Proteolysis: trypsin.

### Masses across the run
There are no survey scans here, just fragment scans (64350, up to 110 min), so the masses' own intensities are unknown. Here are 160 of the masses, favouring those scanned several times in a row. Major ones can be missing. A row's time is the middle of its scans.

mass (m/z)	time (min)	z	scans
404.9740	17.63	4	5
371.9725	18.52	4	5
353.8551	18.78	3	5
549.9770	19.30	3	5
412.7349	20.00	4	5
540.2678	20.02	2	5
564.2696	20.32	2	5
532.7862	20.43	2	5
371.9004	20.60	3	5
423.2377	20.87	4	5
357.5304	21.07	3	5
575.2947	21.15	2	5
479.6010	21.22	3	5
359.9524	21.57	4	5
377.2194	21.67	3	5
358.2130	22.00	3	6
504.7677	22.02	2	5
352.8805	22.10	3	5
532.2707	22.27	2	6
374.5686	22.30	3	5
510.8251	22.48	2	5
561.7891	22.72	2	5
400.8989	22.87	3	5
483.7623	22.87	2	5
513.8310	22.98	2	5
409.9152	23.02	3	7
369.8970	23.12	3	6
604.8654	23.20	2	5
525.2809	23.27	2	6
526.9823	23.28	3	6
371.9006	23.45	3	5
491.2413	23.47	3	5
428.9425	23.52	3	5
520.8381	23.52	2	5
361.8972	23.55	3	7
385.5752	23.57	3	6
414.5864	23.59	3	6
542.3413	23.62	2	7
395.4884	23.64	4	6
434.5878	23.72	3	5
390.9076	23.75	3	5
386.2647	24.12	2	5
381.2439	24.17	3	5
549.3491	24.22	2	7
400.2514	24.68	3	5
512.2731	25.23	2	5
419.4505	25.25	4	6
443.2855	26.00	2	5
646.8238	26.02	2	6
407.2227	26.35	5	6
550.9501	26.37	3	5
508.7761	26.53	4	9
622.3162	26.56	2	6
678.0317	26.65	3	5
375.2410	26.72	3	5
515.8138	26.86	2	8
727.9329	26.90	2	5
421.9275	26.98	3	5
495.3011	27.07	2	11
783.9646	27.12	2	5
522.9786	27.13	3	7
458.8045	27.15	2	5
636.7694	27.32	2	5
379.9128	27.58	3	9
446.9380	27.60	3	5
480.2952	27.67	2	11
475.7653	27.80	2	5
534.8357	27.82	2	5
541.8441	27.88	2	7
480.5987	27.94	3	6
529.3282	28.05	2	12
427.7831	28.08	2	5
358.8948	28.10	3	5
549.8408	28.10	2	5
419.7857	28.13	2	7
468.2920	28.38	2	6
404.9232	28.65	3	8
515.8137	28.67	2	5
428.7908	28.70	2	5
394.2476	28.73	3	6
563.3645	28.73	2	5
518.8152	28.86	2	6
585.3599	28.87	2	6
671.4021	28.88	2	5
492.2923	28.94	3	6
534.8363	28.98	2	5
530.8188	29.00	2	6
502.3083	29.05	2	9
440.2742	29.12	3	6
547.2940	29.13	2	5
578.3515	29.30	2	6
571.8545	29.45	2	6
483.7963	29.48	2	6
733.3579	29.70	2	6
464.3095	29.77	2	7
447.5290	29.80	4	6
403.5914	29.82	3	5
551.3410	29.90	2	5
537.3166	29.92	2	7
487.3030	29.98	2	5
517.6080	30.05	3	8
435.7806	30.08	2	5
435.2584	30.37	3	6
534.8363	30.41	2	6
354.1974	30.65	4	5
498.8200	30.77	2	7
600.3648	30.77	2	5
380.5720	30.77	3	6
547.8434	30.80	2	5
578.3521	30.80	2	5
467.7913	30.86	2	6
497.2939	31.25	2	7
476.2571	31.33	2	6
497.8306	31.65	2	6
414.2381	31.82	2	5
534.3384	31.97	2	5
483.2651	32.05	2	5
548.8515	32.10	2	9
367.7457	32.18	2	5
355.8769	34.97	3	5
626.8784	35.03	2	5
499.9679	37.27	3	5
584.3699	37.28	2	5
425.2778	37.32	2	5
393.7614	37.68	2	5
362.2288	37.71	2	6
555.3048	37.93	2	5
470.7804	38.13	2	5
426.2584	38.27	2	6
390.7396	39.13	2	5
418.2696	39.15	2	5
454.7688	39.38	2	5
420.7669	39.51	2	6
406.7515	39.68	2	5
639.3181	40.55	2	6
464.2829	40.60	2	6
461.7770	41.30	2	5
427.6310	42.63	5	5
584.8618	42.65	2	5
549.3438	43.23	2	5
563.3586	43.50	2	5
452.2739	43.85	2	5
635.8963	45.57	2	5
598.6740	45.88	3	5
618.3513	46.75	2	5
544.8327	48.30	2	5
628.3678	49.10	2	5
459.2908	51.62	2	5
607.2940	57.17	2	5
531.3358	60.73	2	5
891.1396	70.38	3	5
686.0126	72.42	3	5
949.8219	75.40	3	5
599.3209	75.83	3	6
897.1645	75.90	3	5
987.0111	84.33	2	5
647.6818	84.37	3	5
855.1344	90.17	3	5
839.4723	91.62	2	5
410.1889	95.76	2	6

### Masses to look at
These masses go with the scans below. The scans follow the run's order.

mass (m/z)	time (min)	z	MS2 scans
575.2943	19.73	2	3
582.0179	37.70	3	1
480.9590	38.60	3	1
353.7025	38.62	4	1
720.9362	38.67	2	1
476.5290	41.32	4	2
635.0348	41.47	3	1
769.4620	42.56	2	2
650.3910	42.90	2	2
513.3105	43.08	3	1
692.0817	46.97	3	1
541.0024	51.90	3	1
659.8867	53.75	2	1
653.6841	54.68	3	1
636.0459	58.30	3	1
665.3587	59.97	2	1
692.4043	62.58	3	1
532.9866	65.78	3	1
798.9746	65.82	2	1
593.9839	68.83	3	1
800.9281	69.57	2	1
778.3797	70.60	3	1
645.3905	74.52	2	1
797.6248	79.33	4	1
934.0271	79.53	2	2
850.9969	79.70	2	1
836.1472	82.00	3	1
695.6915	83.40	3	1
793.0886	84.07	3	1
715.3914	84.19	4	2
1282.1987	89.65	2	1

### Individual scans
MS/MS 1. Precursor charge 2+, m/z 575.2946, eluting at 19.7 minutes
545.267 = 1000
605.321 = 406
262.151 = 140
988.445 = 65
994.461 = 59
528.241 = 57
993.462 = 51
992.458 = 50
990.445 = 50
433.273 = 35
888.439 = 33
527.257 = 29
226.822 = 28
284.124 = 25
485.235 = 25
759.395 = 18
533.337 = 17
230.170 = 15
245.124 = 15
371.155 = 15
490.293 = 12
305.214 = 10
Call: [TMTpro]-QGDPGESR 99%
Marked peaks: {"y2-17": 245.12, "y2": 262.15, "int PGE": 284.12, "intact tag": 305.21, "int PGES": 371.16, "b1": 433.27, "b2": 490.29, "y5-18": 527.26, "y5-17": 528.24, "y5": 545.27, "b3": 605.32, "b5": 759.40, "b6": 888.44}

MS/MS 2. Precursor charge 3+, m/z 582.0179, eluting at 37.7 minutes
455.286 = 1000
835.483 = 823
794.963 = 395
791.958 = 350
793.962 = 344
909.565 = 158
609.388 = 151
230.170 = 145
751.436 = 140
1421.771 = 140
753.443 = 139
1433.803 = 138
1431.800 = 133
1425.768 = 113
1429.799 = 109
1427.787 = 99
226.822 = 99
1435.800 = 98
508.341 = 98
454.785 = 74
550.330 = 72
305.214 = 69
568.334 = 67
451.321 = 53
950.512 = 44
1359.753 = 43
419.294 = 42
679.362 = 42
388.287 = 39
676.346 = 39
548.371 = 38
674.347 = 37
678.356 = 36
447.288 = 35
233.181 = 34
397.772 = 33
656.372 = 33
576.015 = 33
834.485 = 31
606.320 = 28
Call: [TMTpro]-GK[TMTpro]DPETGK[TMTpro] 99%
Marked peaks: {"intact tag": 305.21, "b2^2": 397.77, "y1": 451.32, "b3^2": 455.29, "y2": 508.34, "b5^2": 568.33, "p-18^3": 576.02, "y3": 609.39, "y5": 835.48, "b3": 909.57, "y6": 950.51}

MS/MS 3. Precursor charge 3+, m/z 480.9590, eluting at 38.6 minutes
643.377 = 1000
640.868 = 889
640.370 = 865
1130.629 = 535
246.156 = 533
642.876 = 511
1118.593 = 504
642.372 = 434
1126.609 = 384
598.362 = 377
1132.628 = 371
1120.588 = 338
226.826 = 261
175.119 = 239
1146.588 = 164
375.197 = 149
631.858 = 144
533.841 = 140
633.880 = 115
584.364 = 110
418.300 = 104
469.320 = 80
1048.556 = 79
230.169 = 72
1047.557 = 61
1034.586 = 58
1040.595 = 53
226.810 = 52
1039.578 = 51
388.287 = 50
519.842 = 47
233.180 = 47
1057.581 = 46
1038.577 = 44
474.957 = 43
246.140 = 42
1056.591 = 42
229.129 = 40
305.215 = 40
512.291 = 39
Call: [TMTpro]-LSK[TMTpro]EEAR 98%
Marked peaks: {"y1": 175.12, "y2-17": 229.13, "y2": 246.16, "intact tag": 305.22, "y3": 375.20, "b1": 418.30, "b3^2": 469.32, "p-18^3": 474.96, "y6^2": 512.29, "b4^2": 533.84, "b5^2": 598.36, "b6^2": 633.88}

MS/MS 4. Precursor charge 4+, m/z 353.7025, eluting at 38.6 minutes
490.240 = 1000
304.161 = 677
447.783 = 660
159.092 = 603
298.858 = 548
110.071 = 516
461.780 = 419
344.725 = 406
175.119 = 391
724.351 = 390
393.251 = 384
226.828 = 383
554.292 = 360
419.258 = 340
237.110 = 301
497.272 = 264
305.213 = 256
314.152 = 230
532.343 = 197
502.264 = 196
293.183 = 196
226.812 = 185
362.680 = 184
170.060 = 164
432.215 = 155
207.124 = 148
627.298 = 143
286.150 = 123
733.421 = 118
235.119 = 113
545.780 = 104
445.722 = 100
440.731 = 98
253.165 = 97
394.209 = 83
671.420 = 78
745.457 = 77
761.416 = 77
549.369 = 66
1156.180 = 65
Call: [TMTpro]-NLRPHWER 99%
Marked peaks: {"immonium H": 110.07, "immonium W": 159.09, "y1": 175.12, "int PH-28": 207.12, "int PH": 235.12, "y3-17^2": 237.11, "y2-18": 286.15, "y2": 304.16, "intact tag": 305.21, "y4^2": 314.15, "b3^2": 344.73, "y5^2": 362.68, "b4^2": 393.25, "b1": 419.26, "y6-17^2": 432.22, "y6^2": 440.73, "b5^2": 461.78, "y3": 490.24, "y7^2": 497.27, "b2": 532.34, "y4": 627.30, "b3-17": 671.42, "y5": 724.35}

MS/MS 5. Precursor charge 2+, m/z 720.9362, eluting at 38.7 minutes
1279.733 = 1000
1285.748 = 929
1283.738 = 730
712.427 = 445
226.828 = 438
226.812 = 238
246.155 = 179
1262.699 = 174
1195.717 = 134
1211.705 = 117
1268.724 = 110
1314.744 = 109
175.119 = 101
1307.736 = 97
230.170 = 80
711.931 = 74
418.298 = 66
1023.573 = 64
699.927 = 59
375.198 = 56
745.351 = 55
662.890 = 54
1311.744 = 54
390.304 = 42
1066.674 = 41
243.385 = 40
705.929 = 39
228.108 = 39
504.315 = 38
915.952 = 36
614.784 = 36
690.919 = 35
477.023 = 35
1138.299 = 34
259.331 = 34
The same neutral mass as scan 3, in a different charge state and at about the same time. Recurring here: scan 3's b1, y1, y2 and y3.
Call: [TMTpro]-LSK[TMTpro]EEAR 95%
Marked peaks: {"y1": 175.12, "y2": 246.16, "y3": 375.20, "a1": 390.30, "b1": 418.30, "p-18^2": 711.93, "p-17^2": 712.43, "y6": 1023.57, "b4": 1066.67, "b5": 1195.72}

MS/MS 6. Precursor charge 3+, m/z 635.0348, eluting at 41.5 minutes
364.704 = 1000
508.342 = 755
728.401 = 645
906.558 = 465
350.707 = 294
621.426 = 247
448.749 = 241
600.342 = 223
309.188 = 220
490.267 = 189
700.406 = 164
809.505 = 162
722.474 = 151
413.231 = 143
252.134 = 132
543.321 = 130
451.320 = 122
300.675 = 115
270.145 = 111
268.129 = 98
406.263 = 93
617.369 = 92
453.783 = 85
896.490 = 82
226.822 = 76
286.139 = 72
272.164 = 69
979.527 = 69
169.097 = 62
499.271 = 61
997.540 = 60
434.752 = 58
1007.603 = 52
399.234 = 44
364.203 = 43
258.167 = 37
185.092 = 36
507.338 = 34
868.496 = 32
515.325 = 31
Call: [TMTpro]-THGQPATPSTIGK[TMTpro] 99%
Marked peaks: {"int PA": 169.10, "int PS": 185.09, "int PAT-18": 252.13, "int TPS-18": 268.13, "int PAT": 270.15, "b2^2": 272.16, "int TPS": 286.14, "b3^2": 300.68, "b4^2": 364.70, "b1": 406.26, "b5^2": 413.23, "b6^2": 448.75, "y1": 451.32, "y6^2": 453.78, "b7-18^2": 490.27, "b7^2": 499.27, "y2": 508.34, "a2": 515.33, "b2": 543.32, "b3": 600.34, "y3": 621.43, "a4": 700.41, "y4": 722.47, "b4": 728.40, "y5": 809.51, "a6": 868.50, "b6": 896.49, "y6": 906.56, "b7-18": 979.53, "b7": 997.54, "y7": 1007.60}

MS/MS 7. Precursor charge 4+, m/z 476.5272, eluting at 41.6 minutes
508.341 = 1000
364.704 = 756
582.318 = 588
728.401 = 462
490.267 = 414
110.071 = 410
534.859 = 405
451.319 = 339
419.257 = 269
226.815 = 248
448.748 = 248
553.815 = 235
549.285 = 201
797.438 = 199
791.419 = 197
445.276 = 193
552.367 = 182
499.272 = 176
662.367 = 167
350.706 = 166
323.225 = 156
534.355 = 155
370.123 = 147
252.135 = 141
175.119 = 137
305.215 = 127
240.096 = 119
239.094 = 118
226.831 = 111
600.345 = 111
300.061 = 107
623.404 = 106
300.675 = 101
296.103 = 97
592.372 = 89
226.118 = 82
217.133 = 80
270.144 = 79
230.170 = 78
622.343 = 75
Same neutral mass as scan 6, in a different charge state and at about the same time. The peaks in common include scan 6's b3, b3^2, b4, b4^2, b6^2, b7^2, y1 and y2.
Call: [TMTpro]-THGQPATPSTIGK[TMTpro] 99%
Marked peaks: {"immonium H": 110.07, "int QP": 226.12, "int PAT-18": 252.14, "int PAT": 270.14, "b3^2": 300.68, "intact tag": 305.22, "b4^2": 364.70, "b6^2": 448.75, "y1": 451.32, "b7-18^2": 490.27, "b7^2": 499.27, "y2": 508.34, "b3": 600.35, "b4": 728.40}

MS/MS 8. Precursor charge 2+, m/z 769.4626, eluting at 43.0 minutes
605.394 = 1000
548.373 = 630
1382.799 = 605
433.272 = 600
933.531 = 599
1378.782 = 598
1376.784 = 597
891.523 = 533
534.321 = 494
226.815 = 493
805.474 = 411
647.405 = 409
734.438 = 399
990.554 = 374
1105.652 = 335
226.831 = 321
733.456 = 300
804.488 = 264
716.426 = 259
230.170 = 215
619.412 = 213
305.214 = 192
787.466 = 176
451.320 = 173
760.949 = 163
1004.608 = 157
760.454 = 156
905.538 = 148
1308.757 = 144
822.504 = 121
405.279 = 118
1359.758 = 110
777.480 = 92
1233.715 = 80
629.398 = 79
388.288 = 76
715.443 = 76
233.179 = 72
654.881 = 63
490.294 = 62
Call: [TMTpro]-QTISAQGPK[TMTpro] 99%
Marked peaks: {"intact tag": 305.21, "a1": 405.28, "b1": 433.27, "y1": 451.32, "b2": 534.32, "y2": 548.37, "y3": 605.39, "a3": 619.41, "b3-18": 629.40, "b3": 647.41, "y4-18": 715.44, "b4-18": 716.43, "y4": 733.46, "b4": 734.44, "p-18^2": 760.45, "p-17^2": 760.95, "a5": 777.48, "b5-18": 787.47, "y5": 804.49, "b5": 805.47, "y6": 891.52, "a6": 905.54, "b6": 933.53, "b7": 990.55, "y7": 1004.61, "y8": 1105.65}

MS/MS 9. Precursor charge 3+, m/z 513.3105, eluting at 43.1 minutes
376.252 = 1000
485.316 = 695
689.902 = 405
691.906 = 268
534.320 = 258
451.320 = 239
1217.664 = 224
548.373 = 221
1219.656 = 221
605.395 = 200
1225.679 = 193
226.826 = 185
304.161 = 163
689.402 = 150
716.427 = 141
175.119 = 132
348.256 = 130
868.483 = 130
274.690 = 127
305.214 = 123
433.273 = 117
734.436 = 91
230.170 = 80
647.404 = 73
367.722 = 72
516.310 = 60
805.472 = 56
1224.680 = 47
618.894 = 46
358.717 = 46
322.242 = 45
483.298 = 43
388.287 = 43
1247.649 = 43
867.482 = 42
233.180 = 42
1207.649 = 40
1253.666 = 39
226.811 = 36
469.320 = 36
The same neutral mass as scan 8, at another charge and at about the same time. Shared peaks include scan 8's b1, b2, b3, b4, b5, y1, y2 and y3.
Call: [TMTpro]-QTISAQGPK[TMTpro] 99%
Marked peaks: {"y2^2": 274.69, "intact tag": 305.21, "y4-17^2": 358.72, "b1": 433.27, "y1": 451.32, "b2-18": 516.31, "b2": 534.32, "y2": 548.37, "y3": 605.40, "b3": 647.40, "b4-18": 716.43, "b4": 734.44, "b5": 805.47}

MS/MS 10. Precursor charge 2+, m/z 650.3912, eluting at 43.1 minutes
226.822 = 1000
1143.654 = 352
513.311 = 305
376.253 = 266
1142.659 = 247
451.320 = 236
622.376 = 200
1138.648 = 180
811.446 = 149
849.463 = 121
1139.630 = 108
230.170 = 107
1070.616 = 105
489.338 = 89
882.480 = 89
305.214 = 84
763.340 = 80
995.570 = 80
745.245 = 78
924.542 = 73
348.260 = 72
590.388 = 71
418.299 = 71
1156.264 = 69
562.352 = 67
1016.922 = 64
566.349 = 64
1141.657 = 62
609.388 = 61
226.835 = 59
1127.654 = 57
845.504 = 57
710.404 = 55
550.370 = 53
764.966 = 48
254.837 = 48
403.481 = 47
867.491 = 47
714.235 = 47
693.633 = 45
Call: [TMTpro]-AITGSN[Deamidated]K[TMTpro] 99%
Marked peaks: {"intact tag": 305.21, "a1": 348.26, "b1": 376.25, "y1": 451.32, "b2": 489.34, "y2": 566.35, "b3": 590.39, "y4": 710.40, "y5": 811.45, "b6": 849.46, "y6": 924.54}

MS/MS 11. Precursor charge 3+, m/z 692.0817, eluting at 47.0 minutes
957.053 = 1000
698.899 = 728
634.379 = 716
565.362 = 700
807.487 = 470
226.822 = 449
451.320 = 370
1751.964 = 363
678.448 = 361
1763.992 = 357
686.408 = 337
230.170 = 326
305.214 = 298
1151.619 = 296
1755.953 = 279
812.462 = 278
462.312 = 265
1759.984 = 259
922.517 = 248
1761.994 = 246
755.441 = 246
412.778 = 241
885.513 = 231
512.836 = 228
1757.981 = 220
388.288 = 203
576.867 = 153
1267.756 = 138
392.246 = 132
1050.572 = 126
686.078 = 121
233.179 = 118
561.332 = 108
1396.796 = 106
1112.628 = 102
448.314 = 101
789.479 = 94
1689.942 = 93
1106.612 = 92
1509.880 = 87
Call: [TMTpro]-SK[TMTpro]VTQDEINK[TMTpro] 99%
Marked peaks: {"intact tag": 305.21, "b1": 392.25, "b2^2": 412.78, "y1": 451.32, "b3^2": 462.31, "b4^2": 512.84, "y2": 565.36, "b5^2": 576.87, "b6^2": 634.38, "y3": 678.45, "p-18^3": 686.08, "p-17^3": 686.41, "b7^2": 698.90, "b8^2": 755.44, "y4-18": 789.48, "y4": 807.49, "b9^2": 812.46, "y5": 922.52, "y6": 1050.57, "y7": 1151.62, "b6": 1267.76, "b7": 1396.80, "b8": 1509.88}

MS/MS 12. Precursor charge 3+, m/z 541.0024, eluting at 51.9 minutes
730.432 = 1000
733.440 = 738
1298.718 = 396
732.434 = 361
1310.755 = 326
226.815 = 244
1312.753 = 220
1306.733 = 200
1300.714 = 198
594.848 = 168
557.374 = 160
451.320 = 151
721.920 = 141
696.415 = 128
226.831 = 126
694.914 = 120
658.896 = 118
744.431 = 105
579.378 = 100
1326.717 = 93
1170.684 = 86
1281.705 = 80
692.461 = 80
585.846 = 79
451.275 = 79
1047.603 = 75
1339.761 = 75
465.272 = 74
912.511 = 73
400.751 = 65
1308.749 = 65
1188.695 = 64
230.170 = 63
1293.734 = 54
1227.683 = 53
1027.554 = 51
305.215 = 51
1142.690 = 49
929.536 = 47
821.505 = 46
Call: [TMTpro]-LRPEELQK[TMTpro] 99%
Marked peaks: {"intact tag": 305.22, "b4^2": 400.75, "y1": 451.32, "b5^2": 465.27, "b2-17": 557.37, "y2": 579.38, "b7^2": 585.85, "y3": 692.46, "y4": 821.51, "b5-17": 912.51, "b5": 929.54, "y6": 1047.60, "a7": 1142.69, "b7": 1170.68}

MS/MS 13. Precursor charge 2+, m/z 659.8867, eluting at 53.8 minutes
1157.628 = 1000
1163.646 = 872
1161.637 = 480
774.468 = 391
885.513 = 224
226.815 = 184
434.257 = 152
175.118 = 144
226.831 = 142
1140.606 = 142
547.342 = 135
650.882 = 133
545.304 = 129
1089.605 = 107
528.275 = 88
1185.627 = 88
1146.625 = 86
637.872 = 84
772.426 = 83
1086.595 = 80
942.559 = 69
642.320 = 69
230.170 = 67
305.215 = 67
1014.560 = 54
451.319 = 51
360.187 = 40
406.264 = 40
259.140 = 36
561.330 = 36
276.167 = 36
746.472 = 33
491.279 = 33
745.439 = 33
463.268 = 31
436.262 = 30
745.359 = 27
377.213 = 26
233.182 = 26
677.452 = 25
Call: [TMTpro]-ELLNPATTR 99%
Marked peaks: {"y1": 175.12, "y2-17": 259.14, "y2": 276.17, "intact tag": 305.22, "y3-17": 360.19, "y3": 377.21, "a1": 406.26, "b1": 434.26, "y5-17": 528.28, "y5": 545.30, "b2": 547.34, "y6-17": 642.32, "p-18^2": 650.88, "a4": 746.47, "y7": 772.43, "b4": 774.47, "y8": 885.51, "b6": 942.56}

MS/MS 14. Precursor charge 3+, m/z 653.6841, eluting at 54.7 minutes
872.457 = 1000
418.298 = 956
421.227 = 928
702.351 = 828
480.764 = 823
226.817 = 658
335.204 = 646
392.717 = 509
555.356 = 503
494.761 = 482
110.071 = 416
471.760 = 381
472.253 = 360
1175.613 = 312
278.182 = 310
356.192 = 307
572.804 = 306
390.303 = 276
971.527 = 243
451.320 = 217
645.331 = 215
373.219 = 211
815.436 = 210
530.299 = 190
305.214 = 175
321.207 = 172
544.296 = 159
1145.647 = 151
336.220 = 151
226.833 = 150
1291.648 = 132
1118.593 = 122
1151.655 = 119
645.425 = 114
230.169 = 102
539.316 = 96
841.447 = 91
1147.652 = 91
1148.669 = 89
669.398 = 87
Call: [TMTpro]-IHNN[Deamidated]GFVGIGNSAPTR 99%
Marked peaks: {"immonium H": 110.07, "b2^2": 278.18, "intact tag": 305.21, "b3^2": 335.20, "y3-17": 356.19, "y3": 373.22, "a1": 390.30, "b4^2": 392.72, "b1": 418.30, "b5^2": 421.23, "b6^2": 494.76, "b7^2": 544.30, "b2": 555.36, "b8^2": 572.80, "y6": 645.33, "b3": 669.40, "y7": 702.35, "y8": 815.44, "b5": 841.45, "y9": 872.46, "y10": 971.53, "y11": 1118.59, "y12": 1175.61}

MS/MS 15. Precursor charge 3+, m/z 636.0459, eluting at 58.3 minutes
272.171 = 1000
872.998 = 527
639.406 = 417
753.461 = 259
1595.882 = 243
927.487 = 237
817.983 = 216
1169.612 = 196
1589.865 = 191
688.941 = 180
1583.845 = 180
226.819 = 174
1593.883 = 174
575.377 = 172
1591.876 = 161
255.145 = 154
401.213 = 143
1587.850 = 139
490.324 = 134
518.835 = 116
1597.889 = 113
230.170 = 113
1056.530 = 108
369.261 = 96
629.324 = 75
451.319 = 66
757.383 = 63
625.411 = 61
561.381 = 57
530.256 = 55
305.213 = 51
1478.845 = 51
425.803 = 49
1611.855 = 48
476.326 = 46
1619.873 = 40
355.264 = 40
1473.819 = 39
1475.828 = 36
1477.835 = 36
Call: [TMTpro]-K[TMTpro]LEGLQVEEPR 99%
Marked peaks: {"y2-17": 255.15, "y2": 272.17, "intact tag": 305.21, "b1^2": 369.26, "y3": 401.21, "b2^2": 425.80, "b3^2": 490.32, "b4^2": 518.84, "y4": 530.26, "b5^2": 575.38, "y5": 629.32, "b6^2": 639.41, "b7^2": 688.94, "b8^2": 753.46, "y6": 757.38, "b9^2": 817.98, "y8": 927.49, "y9": 1056.53, "y10": 1169.61}

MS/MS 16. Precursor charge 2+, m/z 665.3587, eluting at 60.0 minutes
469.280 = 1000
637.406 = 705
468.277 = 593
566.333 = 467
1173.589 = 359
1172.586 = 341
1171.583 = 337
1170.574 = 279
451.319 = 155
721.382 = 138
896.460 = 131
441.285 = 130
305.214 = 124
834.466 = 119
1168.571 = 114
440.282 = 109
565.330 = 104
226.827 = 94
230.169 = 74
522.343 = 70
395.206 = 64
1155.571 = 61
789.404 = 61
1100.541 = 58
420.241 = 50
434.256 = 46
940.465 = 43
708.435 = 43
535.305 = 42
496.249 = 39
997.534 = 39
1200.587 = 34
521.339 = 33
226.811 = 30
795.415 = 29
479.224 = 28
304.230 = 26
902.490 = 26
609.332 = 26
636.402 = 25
Call: [TMTpro]-ETWIYASR 90%
Marked peaks: {"intact tag": 305.21, "b1": 434.26, "y4-17": 479.22, "y4": 496.25, "b2": 535.31, "y5": 609.33, "b3": 721.38, "y6": 795.42, "b4": 834.47, "y7": 896.46, "b5": 997.53}

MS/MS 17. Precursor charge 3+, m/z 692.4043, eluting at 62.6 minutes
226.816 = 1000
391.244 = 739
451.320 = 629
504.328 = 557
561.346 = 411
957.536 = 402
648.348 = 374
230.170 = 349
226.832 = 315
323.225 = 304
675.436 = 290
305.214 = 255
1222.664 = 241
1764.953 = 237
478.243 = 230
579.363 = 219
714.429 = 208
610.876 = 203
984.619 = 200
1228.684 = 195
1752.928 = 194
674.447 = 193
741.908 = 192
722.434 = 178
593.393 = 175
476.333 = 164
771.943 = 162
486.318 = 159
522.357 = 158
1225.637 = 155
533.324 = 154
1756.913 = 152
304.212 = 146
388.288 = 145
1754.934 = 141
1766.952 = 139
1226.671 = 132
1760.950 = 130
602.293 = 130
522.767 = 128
Call: [TMTpro]-LDDSWK[TMTpro]EAAK[TMTpro] 99%
Marked peaks: {"intact tag": 305.21, "y1": 451.32, "y2": 522.36, "b2": 533.32, "y3": 593.39, "b3": 648.35, "y7^2": 714.43, "y4": 722.43, "b7^2": 741.91, "y8^2": 771.94}

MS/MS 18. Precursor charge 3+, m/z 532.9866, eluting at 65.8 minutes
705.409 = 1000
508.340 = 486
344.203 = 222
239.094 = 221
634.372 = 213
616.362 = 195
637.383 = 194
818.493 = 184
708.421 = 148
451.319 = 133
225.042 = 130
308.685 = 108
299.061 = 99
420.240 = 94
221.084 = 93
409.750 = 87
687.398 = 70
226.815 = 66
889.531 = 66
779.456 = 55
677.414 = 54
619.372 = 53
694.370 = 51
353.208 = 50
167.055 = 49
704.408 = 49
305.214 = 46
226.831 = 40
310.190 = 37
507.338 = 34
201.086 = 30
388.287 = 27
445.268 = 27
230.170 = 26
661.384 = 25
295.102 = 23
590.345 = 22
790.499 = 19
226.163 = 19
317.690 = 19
Call: [TMTpro]-DLTALAAEGK[TMTpro] 99%
Marked peaks: {"int AE": 201.09, "y1^2": 226.16, "intact tag": 305.21, "y3-18^2": 310.19, "b1": 420.24, "y1": 451.32, "y2": 508.34, "b3-18": 616.36, "y3-18": 619.37, "b3": 634.37, "y3": 637.38, "a4": 677.41, "b4-18": 687.40, "b4": 705.41, "y4": 708.42, "y5": 779.46, "a5": 790.50, "b5": 818.49, "b6": 889.53}

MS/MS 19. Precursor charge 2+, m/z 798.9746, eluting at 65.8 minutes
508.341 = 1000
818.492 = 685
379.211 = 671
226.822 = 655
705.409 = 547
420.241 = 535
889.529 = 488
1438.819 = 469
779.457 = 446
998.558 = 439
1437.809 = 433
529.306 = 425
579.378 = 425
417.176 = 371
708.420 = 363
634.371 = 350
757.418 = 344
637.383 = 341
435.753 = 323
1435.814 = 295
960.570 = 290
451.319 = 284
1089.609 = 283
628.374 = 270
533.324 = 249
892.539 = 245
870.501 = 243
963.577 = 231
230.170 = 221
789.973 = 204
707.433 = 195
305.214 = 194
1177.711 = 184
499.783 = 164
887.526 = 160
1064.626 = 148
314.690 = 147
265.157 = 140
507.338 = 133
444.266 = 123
The same neutral mass as scan 18, at another charge and at about the same time. The peaks in common include scan 18's b4, b5, b6, y1, y2, y3, y4 and y5.
Call: [TMTpro]-DLTALAAEGK[TMTpro] 99%
Marked peaks: {"intact tag": 305.21, "b1": 420.24, "y1": 451.32, "y2": 508.34, "b2": 533.32, "b3": 634.37, "y3": 637.38, "b4": 705.41, "y4": 708.42, "y5": 779.46, "p-18^2": 789.97, "b5": 818.49, "b6": 889.53, "y6": 892.54, "b7": 960.57, "y7": 963.58, "y8": 1064.63, "b8": 1089.61, "y9": 1177.71}

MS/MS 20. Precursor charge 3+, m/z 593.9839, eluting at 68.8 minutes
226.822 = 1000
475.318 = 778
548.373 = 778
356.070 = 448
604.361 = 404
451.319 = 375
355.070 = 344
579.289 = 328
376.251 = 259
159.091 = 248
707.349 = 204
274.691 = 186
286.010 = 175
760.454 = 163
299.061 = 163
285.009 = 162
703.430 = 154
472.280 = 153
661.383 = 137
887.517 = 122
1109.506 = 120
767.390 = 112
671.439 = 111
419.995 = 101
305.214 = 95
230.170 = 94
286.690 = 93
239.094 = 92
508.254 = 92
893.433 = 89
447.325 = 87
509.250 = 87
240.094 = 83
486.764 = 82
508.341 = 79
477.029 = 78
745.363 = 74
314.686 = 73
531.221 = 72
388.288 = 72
Call: [TMTpro]-AVPVSEWQATMTR 99%
Marked peaks: {"immonium W": 159.09, "intact tag": 305.21, "b1": 376.25, "a2": 447.33, "b2": 475.32, "y4": 508.25, "int SEWQ": 531.22, "y5": 579.29, "b4": 671.44, "y6": 707.35, "b6": 887.52, "y7": 893.43, "y9": 1109.51}

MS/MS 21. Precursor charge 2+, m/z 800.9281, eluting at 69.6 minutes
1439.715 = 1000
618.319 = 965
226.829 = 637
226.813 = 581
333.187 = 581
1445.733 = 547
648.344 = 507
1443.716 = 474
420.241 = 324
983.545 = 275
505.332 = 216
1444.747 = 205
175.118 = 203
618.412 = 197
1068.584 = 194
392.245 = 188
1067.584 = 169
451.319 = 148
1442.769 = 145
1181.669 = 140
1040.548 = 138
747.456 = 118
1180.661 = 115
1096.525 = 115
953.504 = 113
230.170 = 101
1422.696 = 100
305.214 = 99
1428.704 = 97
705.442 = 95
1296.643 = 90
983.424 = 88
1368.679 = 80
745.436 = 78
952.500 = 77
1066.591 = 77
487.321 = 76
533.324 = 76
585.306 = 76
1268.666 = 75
Call: [TMTpro]-SLLSYDGLDASR 99%
Marked peaks: {"y1": 175.12, "intact tag": 305.21, "y3": 333.19, "b1": 392.25, "b2-18": 487.32, "b2": 505.33, "y6": 618.32, "b3": 618.41, "b4": 705.44, "b7": 1040.55, "y10": 1096.53, "b9": 1268.67}

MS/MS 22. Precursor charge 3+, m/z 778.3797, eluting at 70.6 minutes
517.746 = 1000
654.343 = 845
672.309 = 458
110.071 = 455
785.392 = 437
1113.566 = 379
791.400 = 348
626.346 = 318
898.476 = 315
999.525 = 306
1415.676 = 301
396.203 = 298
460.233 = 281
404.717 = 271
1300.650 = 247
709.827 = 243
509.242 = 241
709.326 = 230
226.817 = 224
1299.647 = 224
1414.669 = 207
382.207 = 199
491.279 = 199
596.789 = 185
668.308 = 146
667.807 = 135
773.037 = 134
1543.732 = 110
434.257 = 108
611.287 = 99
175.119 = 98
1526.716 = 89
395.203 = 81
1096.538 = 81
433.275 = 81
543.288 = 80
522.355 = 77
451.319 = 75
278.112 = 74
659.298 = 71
Call: [TMTpro]-EGYHQDWNTLIYNYGR 99%
Marked peaks: {"immonium H": 110.07, "y1": 175.12, "int YN": 278.11, "y3": 395.20, "b4^2": 396.20, "b1": 434.26, "b5^2": 460.23, "b2": 491.28, "y4": 509.24, "b6^2": 517.75, "a3": 626.35, "b3": 654.34, "b8-17^2": 659.30, "b8^2": 667.81, "b8^2 iso1": 668.31, "y5": 672.31, "b9-18^2": 709.33, "b9-18^2 iso1": 709.83, "y6": 785.39, "b4": 791.40, "y7": 898.48, "y8": 999.53, "y9-17": 1096.54, "y9": 1113.57, "y10": 1299.65, "y10 iso1": 1300.65, "y11": 1414.67, "y11 iso1": 1415.68}

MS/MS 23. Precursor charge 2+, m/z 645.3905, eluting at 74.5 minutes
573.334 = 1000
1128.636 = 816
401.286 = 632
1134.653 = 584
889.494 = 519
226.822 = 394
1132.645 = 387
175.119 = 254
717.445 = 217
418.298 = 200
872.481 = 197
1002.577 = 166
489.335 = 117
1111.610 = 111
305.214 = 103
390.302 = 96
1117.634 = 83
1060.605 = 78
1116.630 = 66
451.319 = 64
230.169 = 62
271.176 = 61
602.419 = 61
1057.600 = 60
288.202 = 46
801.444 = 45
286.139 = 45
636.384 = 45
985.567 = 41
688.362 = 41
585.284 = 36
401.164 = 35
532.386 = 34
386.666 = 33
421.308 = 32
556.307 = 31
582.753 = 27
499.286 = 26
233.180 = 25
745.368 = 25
Call: [TMTpro]-LALDGDLIR 99%
Marked peaks: {"y1": 175.12, "y2-17": 271.18, "int LDG": 286.14, "y2": 288.20, "intact tag": 305.21, "a1": 390.30, "int LDGD": 401.16, "y3": 401.29, "b1": 418.30, "b2": 489.34, "y4-17": 499.29, "y5-17": 556.31, "y5": 573.33, "b3": 602.42, "p-18^2": 636.38, "y6": 688.36, "b4": 717.45, "y7": 801.44, "y8": 872.48, "b6": 889.49, "b7": 1002.58}

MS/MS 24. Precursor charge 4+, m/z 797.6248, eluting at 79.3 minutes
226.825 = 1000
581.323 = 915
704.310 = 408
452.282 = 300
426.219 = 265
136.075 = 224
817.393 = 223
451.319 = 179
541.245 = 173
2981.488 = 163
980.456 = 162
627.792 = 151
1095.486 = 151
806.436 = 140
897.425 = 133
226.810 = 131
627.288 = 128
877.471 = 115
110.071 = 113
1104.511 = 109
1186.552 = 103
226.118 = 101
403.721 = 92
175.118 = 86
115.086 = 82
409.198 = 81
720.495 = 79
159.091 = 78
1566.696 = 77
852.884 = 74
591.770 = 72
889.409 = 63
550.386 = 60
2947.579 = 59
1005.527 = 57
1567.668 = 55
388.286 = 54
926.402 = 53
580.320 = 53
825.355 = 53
Call: [TMTpro]-FEPQAQNYTTHGDLWDYLYDNHR 99%
Marked peaks: {"immonium H": 110.07, "immonium Y": 136.08, "immonium W": 159.09, "y1": 175.12, "int PQ": 226.12, "y6^2": 409.20, "y3": 426.22, "b1": 452.28, "y4": 541.25, "b2": 581.32, "y5": 704.31, "b4": 806.44, "y6": 817.39, "b5": 877.47, "b13^2": 897.43, "y7": 980.46, "b6": 1005.53, "y8": 1095.49, "b16^2": 1104.51, "y12": 1566.70}

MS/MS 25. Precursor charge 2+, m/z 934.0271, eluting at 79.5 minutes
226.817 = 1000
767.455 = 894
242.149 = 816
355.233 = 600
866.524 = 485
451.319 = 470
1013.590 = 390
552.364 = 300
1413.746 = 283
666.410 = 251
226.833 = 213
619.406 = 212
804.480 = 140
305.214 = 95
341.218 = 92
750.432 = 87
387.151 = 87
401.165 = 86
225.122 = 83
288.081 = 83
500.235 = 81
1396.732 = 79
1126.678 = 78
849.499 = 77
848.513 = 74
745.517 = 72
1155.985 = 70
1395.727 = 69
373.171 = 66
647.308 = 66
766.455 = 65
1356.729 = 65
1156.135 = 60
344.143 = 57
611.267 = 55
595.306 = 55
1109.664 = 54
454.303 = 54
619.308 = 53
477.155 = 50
Call: IQLVGDDLFVTNTK[TMTpro] 99%
Marked peaks: {"b2-17": 225.12, "b2": 242.15, "int GDD": 288.08, "intact tag": 305.21, "int QLV": 341.22, "int DDL": 344.14, "b3": 355.23, "int VGDD": 387.15, "int GDDL": 401.17, "y1": 451.32, "b4": 454.30, "y2": 552.36, "y3": 666.41, "y4-17": 750.43, "y4": 767.46, "y5-18": 848.51, "y5-17": 849.50, "y5": 866.52, "y6": 1013.59, "y7": 1126.68, "y9": 1356.73, "y10-18": 1395.73, "y10-17": 1396.73, "y10": 1413.75}

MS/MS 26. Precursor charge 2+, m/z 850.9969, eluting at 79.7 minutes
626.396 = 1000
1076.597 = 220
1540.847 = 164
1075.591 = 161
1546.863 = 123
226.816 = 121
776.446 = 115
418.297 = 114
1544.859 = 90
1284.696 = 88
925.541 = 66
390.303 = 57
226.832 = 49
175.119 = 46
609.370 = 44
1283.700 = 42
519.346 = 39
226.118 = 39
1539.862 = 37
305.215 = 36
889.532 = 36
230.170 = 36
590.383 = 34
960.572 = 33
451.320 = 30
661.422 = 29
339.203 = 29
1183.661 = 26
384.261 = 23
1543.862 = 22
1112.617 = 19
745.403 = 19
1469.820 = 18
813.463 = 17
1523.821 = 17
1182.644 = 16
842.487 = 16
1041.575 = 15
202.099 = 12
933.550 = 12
Call: [TMTpro]-LTAADLADPQLLR 99%
Marked peaks: {"y1": 175.12, "int PQ": 226.12, "intact tag": 305.22, "int PQL": 339.20, "y3-17": 384.26, "a1": 390.30, "b1": 418.30, "b2": 519.35, "b3": 590.38, "y5-17": 609.37, "y5": 626.40, "b4": 661.42, "b5": 776.45, "p-17^2": 842.49, "b6": 889.53, "y8": 925.54, "b7": 960.57, "b8": 1075.59, "y11": 1182.64, "y12": 1283.70}

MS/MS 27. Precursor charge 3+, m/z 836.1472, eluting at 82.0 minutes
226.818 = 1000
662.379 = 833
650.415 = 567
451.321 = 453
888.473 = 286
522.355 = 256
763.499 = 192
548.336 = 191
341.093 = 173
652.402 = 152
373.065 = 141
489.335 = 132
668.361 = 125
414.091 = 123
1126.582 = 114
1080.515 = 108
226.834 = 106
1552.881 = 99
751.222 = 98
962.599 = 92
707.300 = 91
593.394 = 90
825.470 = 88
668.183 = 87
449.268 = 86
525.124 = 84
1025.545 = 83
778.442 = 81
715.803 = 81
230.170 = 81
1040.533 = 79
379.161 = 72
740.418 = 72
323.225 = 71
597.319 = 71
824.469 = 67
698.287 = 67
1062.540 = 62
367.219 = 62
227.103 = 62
Call: unassigned

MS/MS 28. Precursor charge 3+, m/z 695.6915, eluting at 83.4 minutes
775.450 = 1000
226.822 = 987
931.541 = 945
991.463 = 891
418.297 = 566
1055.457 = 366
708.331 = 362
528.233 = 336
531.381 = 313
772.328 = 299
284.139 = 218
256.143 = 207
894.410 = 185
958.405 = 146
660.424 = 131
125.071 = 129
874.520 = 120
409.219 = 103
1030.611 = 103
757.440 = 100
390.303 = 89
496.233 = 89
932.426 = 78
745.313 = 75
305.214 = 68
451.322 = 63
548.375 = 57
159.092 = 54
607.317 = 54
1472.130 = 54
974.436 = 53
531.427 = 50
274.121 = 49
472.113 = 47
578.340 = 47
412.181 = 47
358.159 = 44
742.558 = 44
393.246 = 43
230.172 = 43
Call: [TMTpro]-IIEDVGVPWSM[Oxidation]EYAR 99%
Marked peaks: {"immonium W": 159.09, "int PW-28": 256.14, "int PW": 284.14, "intact tag": 305.21, "int IED": 358.16, "a1": 390.30, "y3": 409.22, "b1": 418.30, "y8-64^2": 496.23, "y8^2": 528.23, "b2": 531.38, "b3": 660.42, "y6-64": 708.33, "b4-18": 757.44, "y6": 772.33, "b4": 775.45, "b5": 874.52, "y7-64": 894.41, "b6": 931.54, "y7": 958.41, "y8-64": 991.46, "b7": 1030.61, "y8": 1055.46}

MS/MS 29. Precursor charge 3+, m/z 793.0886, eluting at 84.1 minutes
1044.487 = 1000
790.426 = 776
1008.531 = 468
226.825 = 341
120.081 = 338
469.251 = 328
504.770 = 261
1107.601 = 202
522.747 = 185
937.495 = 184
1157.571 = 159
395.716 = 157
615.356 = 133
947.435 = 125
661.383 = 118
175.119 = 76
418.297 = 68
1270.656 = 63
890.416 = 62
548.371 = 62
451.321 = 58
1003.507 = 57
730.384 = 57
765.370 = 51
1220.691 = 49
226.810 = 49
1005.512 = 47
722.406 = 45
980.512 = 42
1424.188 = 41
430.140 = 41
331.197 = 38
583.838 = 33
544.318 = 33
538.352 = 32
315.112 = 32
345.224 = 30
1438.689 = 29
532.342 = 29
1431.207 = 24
Call: [TMTpro]-LGGEEFAVILPGC[Carbamidomethyl]DAQAAVR 99%
Marked peaks: {"immonium F": 120.08, "y1": 175.12, "int PGC[Carbamidomethyl]": 315.11, "y3": 345.22, "b1": 418.30, "int PGC[Carbamidomethyl]D": 430.14, "y10^2": 522.75, "b3": 532.34, "y5": 544.32, "y6": 615.36, "b4": 661.38, "y7": 730.38, "b5": 790.43, "y8": 890.42, "b6": 937.50, "y9": 947.44, "b7": 1008.53, "y10": 1044.49, "b8": 1107.60, "y11": 1157.57, "b9": 1220.69, "y12": 1270.66}

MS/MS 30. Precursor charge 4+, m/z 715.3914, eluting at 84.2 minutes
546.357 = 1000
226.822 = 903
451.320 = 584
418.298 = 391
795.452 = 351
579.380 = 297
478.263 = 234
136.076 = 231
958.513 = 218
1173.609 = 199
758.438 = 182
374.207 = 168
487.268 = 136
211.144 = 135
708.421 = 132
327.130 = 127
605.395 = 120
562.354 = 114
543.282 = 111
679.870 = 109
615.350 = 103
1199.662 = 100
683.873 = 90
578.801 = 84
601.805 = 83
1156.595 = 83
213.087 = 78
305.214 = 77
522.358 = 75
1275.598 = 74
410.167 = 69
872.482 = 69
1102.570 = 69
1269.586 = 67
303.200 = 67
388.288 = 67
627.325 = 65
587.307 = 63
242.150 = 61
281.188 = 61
Call: [TMTpro]-LQPDNTEAPLYIGALYSEQK[TMTpro] 99%
Marked peaks: {"immonium Y": 136.08, "int PL": 211.14, "int PD": 213.09, "int IGA": 242.15, "intact tag": 305.21, "int PDN": 327.13, "int PLY": 374.21, "b1": 418.30, "y1": 451.32, "b2": 546.36, "y2-17": 562.35, "y2": 579.38, "int PLYIGA": 615.35, "y3": 708.42, "b4": 758.44, "y4": 795.45, "b5": 872.48, "y5": 958.51, "b7": 1102.57, "b8": 1173.61, "y8": 1199.66}

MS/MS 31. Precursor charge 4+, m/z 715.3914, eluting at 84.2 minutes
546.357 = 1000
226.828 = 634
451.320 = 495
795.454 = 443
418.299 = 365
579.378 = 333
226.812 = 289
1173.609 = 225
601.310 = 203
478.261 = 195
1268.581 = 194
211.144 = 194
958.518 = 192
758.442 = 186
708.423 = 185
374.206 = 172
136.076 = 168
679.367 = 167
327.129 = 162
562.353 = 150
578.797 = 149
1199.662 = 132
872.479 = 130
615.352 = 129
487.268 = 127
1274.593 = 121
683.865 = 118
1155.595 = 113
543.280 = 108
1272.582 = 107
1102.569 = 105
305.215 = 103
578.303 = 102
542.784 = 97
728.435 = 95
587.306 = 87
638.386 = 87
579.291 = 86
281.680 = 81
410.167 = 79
The same precursor as scan 30 and at about the same time. Shared peaks include scan 30's b7, b8, y1, y2, y3, y4, y5 and y8.
Call: [TMTpro]-LQPDNTEAPLYIGALYSEQK[TMTpro] 99%
Marked peaks: {"immonium Y": 136.08, "int PL": 211.14, "y2-17^2": 281.68, "intact tag": 305.22, "int PDN": 327.13, "int PLY": 374.21, "b1": 418.30, "y1": 451.32, "b2": 546.36, "y2-17": 562.35, "y2": 579.38, "int PLYIGA": 615.35, "y3": 708.42, "b4": 758.44, "y4": 795.45, "b5": 872.48, "y5": 958.52, "b7": 1102.57, "b8-18": 1155.60, "b8": 1173.61, "y8": 1199.66}

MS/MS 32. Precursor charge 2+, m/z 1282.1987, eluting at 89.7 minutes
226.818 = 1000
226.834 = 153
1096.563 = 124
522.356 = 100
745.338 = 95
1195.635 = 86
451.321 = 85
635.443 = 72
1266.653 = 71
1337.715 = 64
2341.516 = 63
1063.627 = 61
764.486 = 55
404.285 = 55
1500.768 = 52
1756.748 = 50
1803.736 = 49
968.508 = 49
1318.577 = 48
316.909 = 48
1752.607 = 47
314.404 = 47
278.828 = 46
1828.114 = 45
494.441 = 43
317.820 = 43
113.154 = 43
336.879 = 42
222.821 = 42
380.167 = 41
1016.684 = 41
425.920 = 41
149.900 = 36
Call: [TMTpro]-VQN[Deamidated]ASYQVAAYLADEIAK[TMTpro] 65%; else [TMTpro]-VQ[Deamidated]NASYQVAAYLADEIAK[TMTpro] 30%
Marked peaks, taking the likeliest candidate: {"b1": 404.29, "y1": 451.32, "y2": 522.36, "y3": 635.44, "y4": 764.49, "b6": 968.51, "y7": 1063.63, "b7": 1096.56, "b8": 1195.64, "b9": 1266.65, "b10": 1337.72, "b11": 1500.77}

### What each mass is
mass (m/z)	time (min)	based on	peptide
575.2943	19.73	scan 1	[TMTpro]-QGDPGESR
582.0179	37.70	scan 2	[TMTpro]-GK[TMTpro]DPETGK[TMTpro]
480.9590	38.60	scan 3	[TMTpro]-LSK[TMTpro]EEAR
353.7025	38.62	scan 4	[TMTpro]-NLRPHWER
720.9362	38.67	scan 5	[TMTpro]-LSK[TMTpro]EEAR
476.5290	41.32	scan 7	[TMTpro]-THGQPATPSTIGK[TMTpro]
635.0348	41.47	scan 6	[TMTpro]-THGQPATPSTIGK[TMTpro]
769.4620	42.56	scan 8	[TMTpro]-QTISAQGPK[TMTpro]
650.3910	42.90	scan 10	[TMTpro]-AITGSN[Deamidated]K[TMTpro]
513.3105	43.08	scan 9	[TMTpro]-QTISAQGPK[TMTpro]
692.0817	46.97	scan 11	[TMTpro]-SK[TMTpro]VTQDEINK[TMTpro]
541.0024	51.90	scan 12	[TMTpro]-LRPEELQK[TMTpro]
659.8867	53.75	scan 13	[TMTpro]-ELLNPATTR
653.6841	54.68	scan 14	[TMTpro]-IHNN[Deamidated]GFVGIGNSAPTR
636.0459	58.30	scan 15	[TMTpro]-K[TMTpro]LEGLQVEEPR
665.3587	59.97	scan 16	[TMTpro]-ETWIYASR
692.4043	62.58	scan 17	[TMTpro]-LDDSWK[TMTpro]EAAK[TMTpro]
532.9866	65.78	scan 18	[TMTpro]-DLTALAAEGK[TMTpro]
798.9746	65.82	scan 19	[TMTpro]-DLTALAAEGK[TMTpro]
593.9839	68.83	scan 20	[TMTpro]-AVPVSEWQATMTR
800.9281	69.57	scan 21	[TMTpro]-SLLSYDGLDASR
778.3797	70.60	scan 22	[TMTpro]-EGYHQDWNTLIYNYGR
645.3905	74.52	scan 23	[TMTpro]-LALDGDLIR
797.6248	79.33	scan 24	[TMTpro]-FEPQAQNYTTHGDLWDYLYDNHR
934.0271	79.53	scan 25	IQLVGDDLFVTNTK[TMTpro]
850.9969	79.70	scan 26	[TMTpro]-LTAADLADPQLLR
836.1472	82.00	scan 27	unknown
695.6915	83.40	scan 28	[TMTpro]-IIEDVGVPWSM[Oxidation]EYAR
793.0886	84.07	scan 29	[TMTpro]-LGGEEFAVILPGC[Carbamidomethyl]DAQAAVR
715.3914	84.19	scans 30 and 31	[TMTpro]-LQPDNTEAPLYIGALYSEQK[TMTpro]
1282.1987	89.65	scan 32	[TMTpro]-VQN[Deamidated]ASYQVAAYLADEIAK[TMTpro] (site uncertain)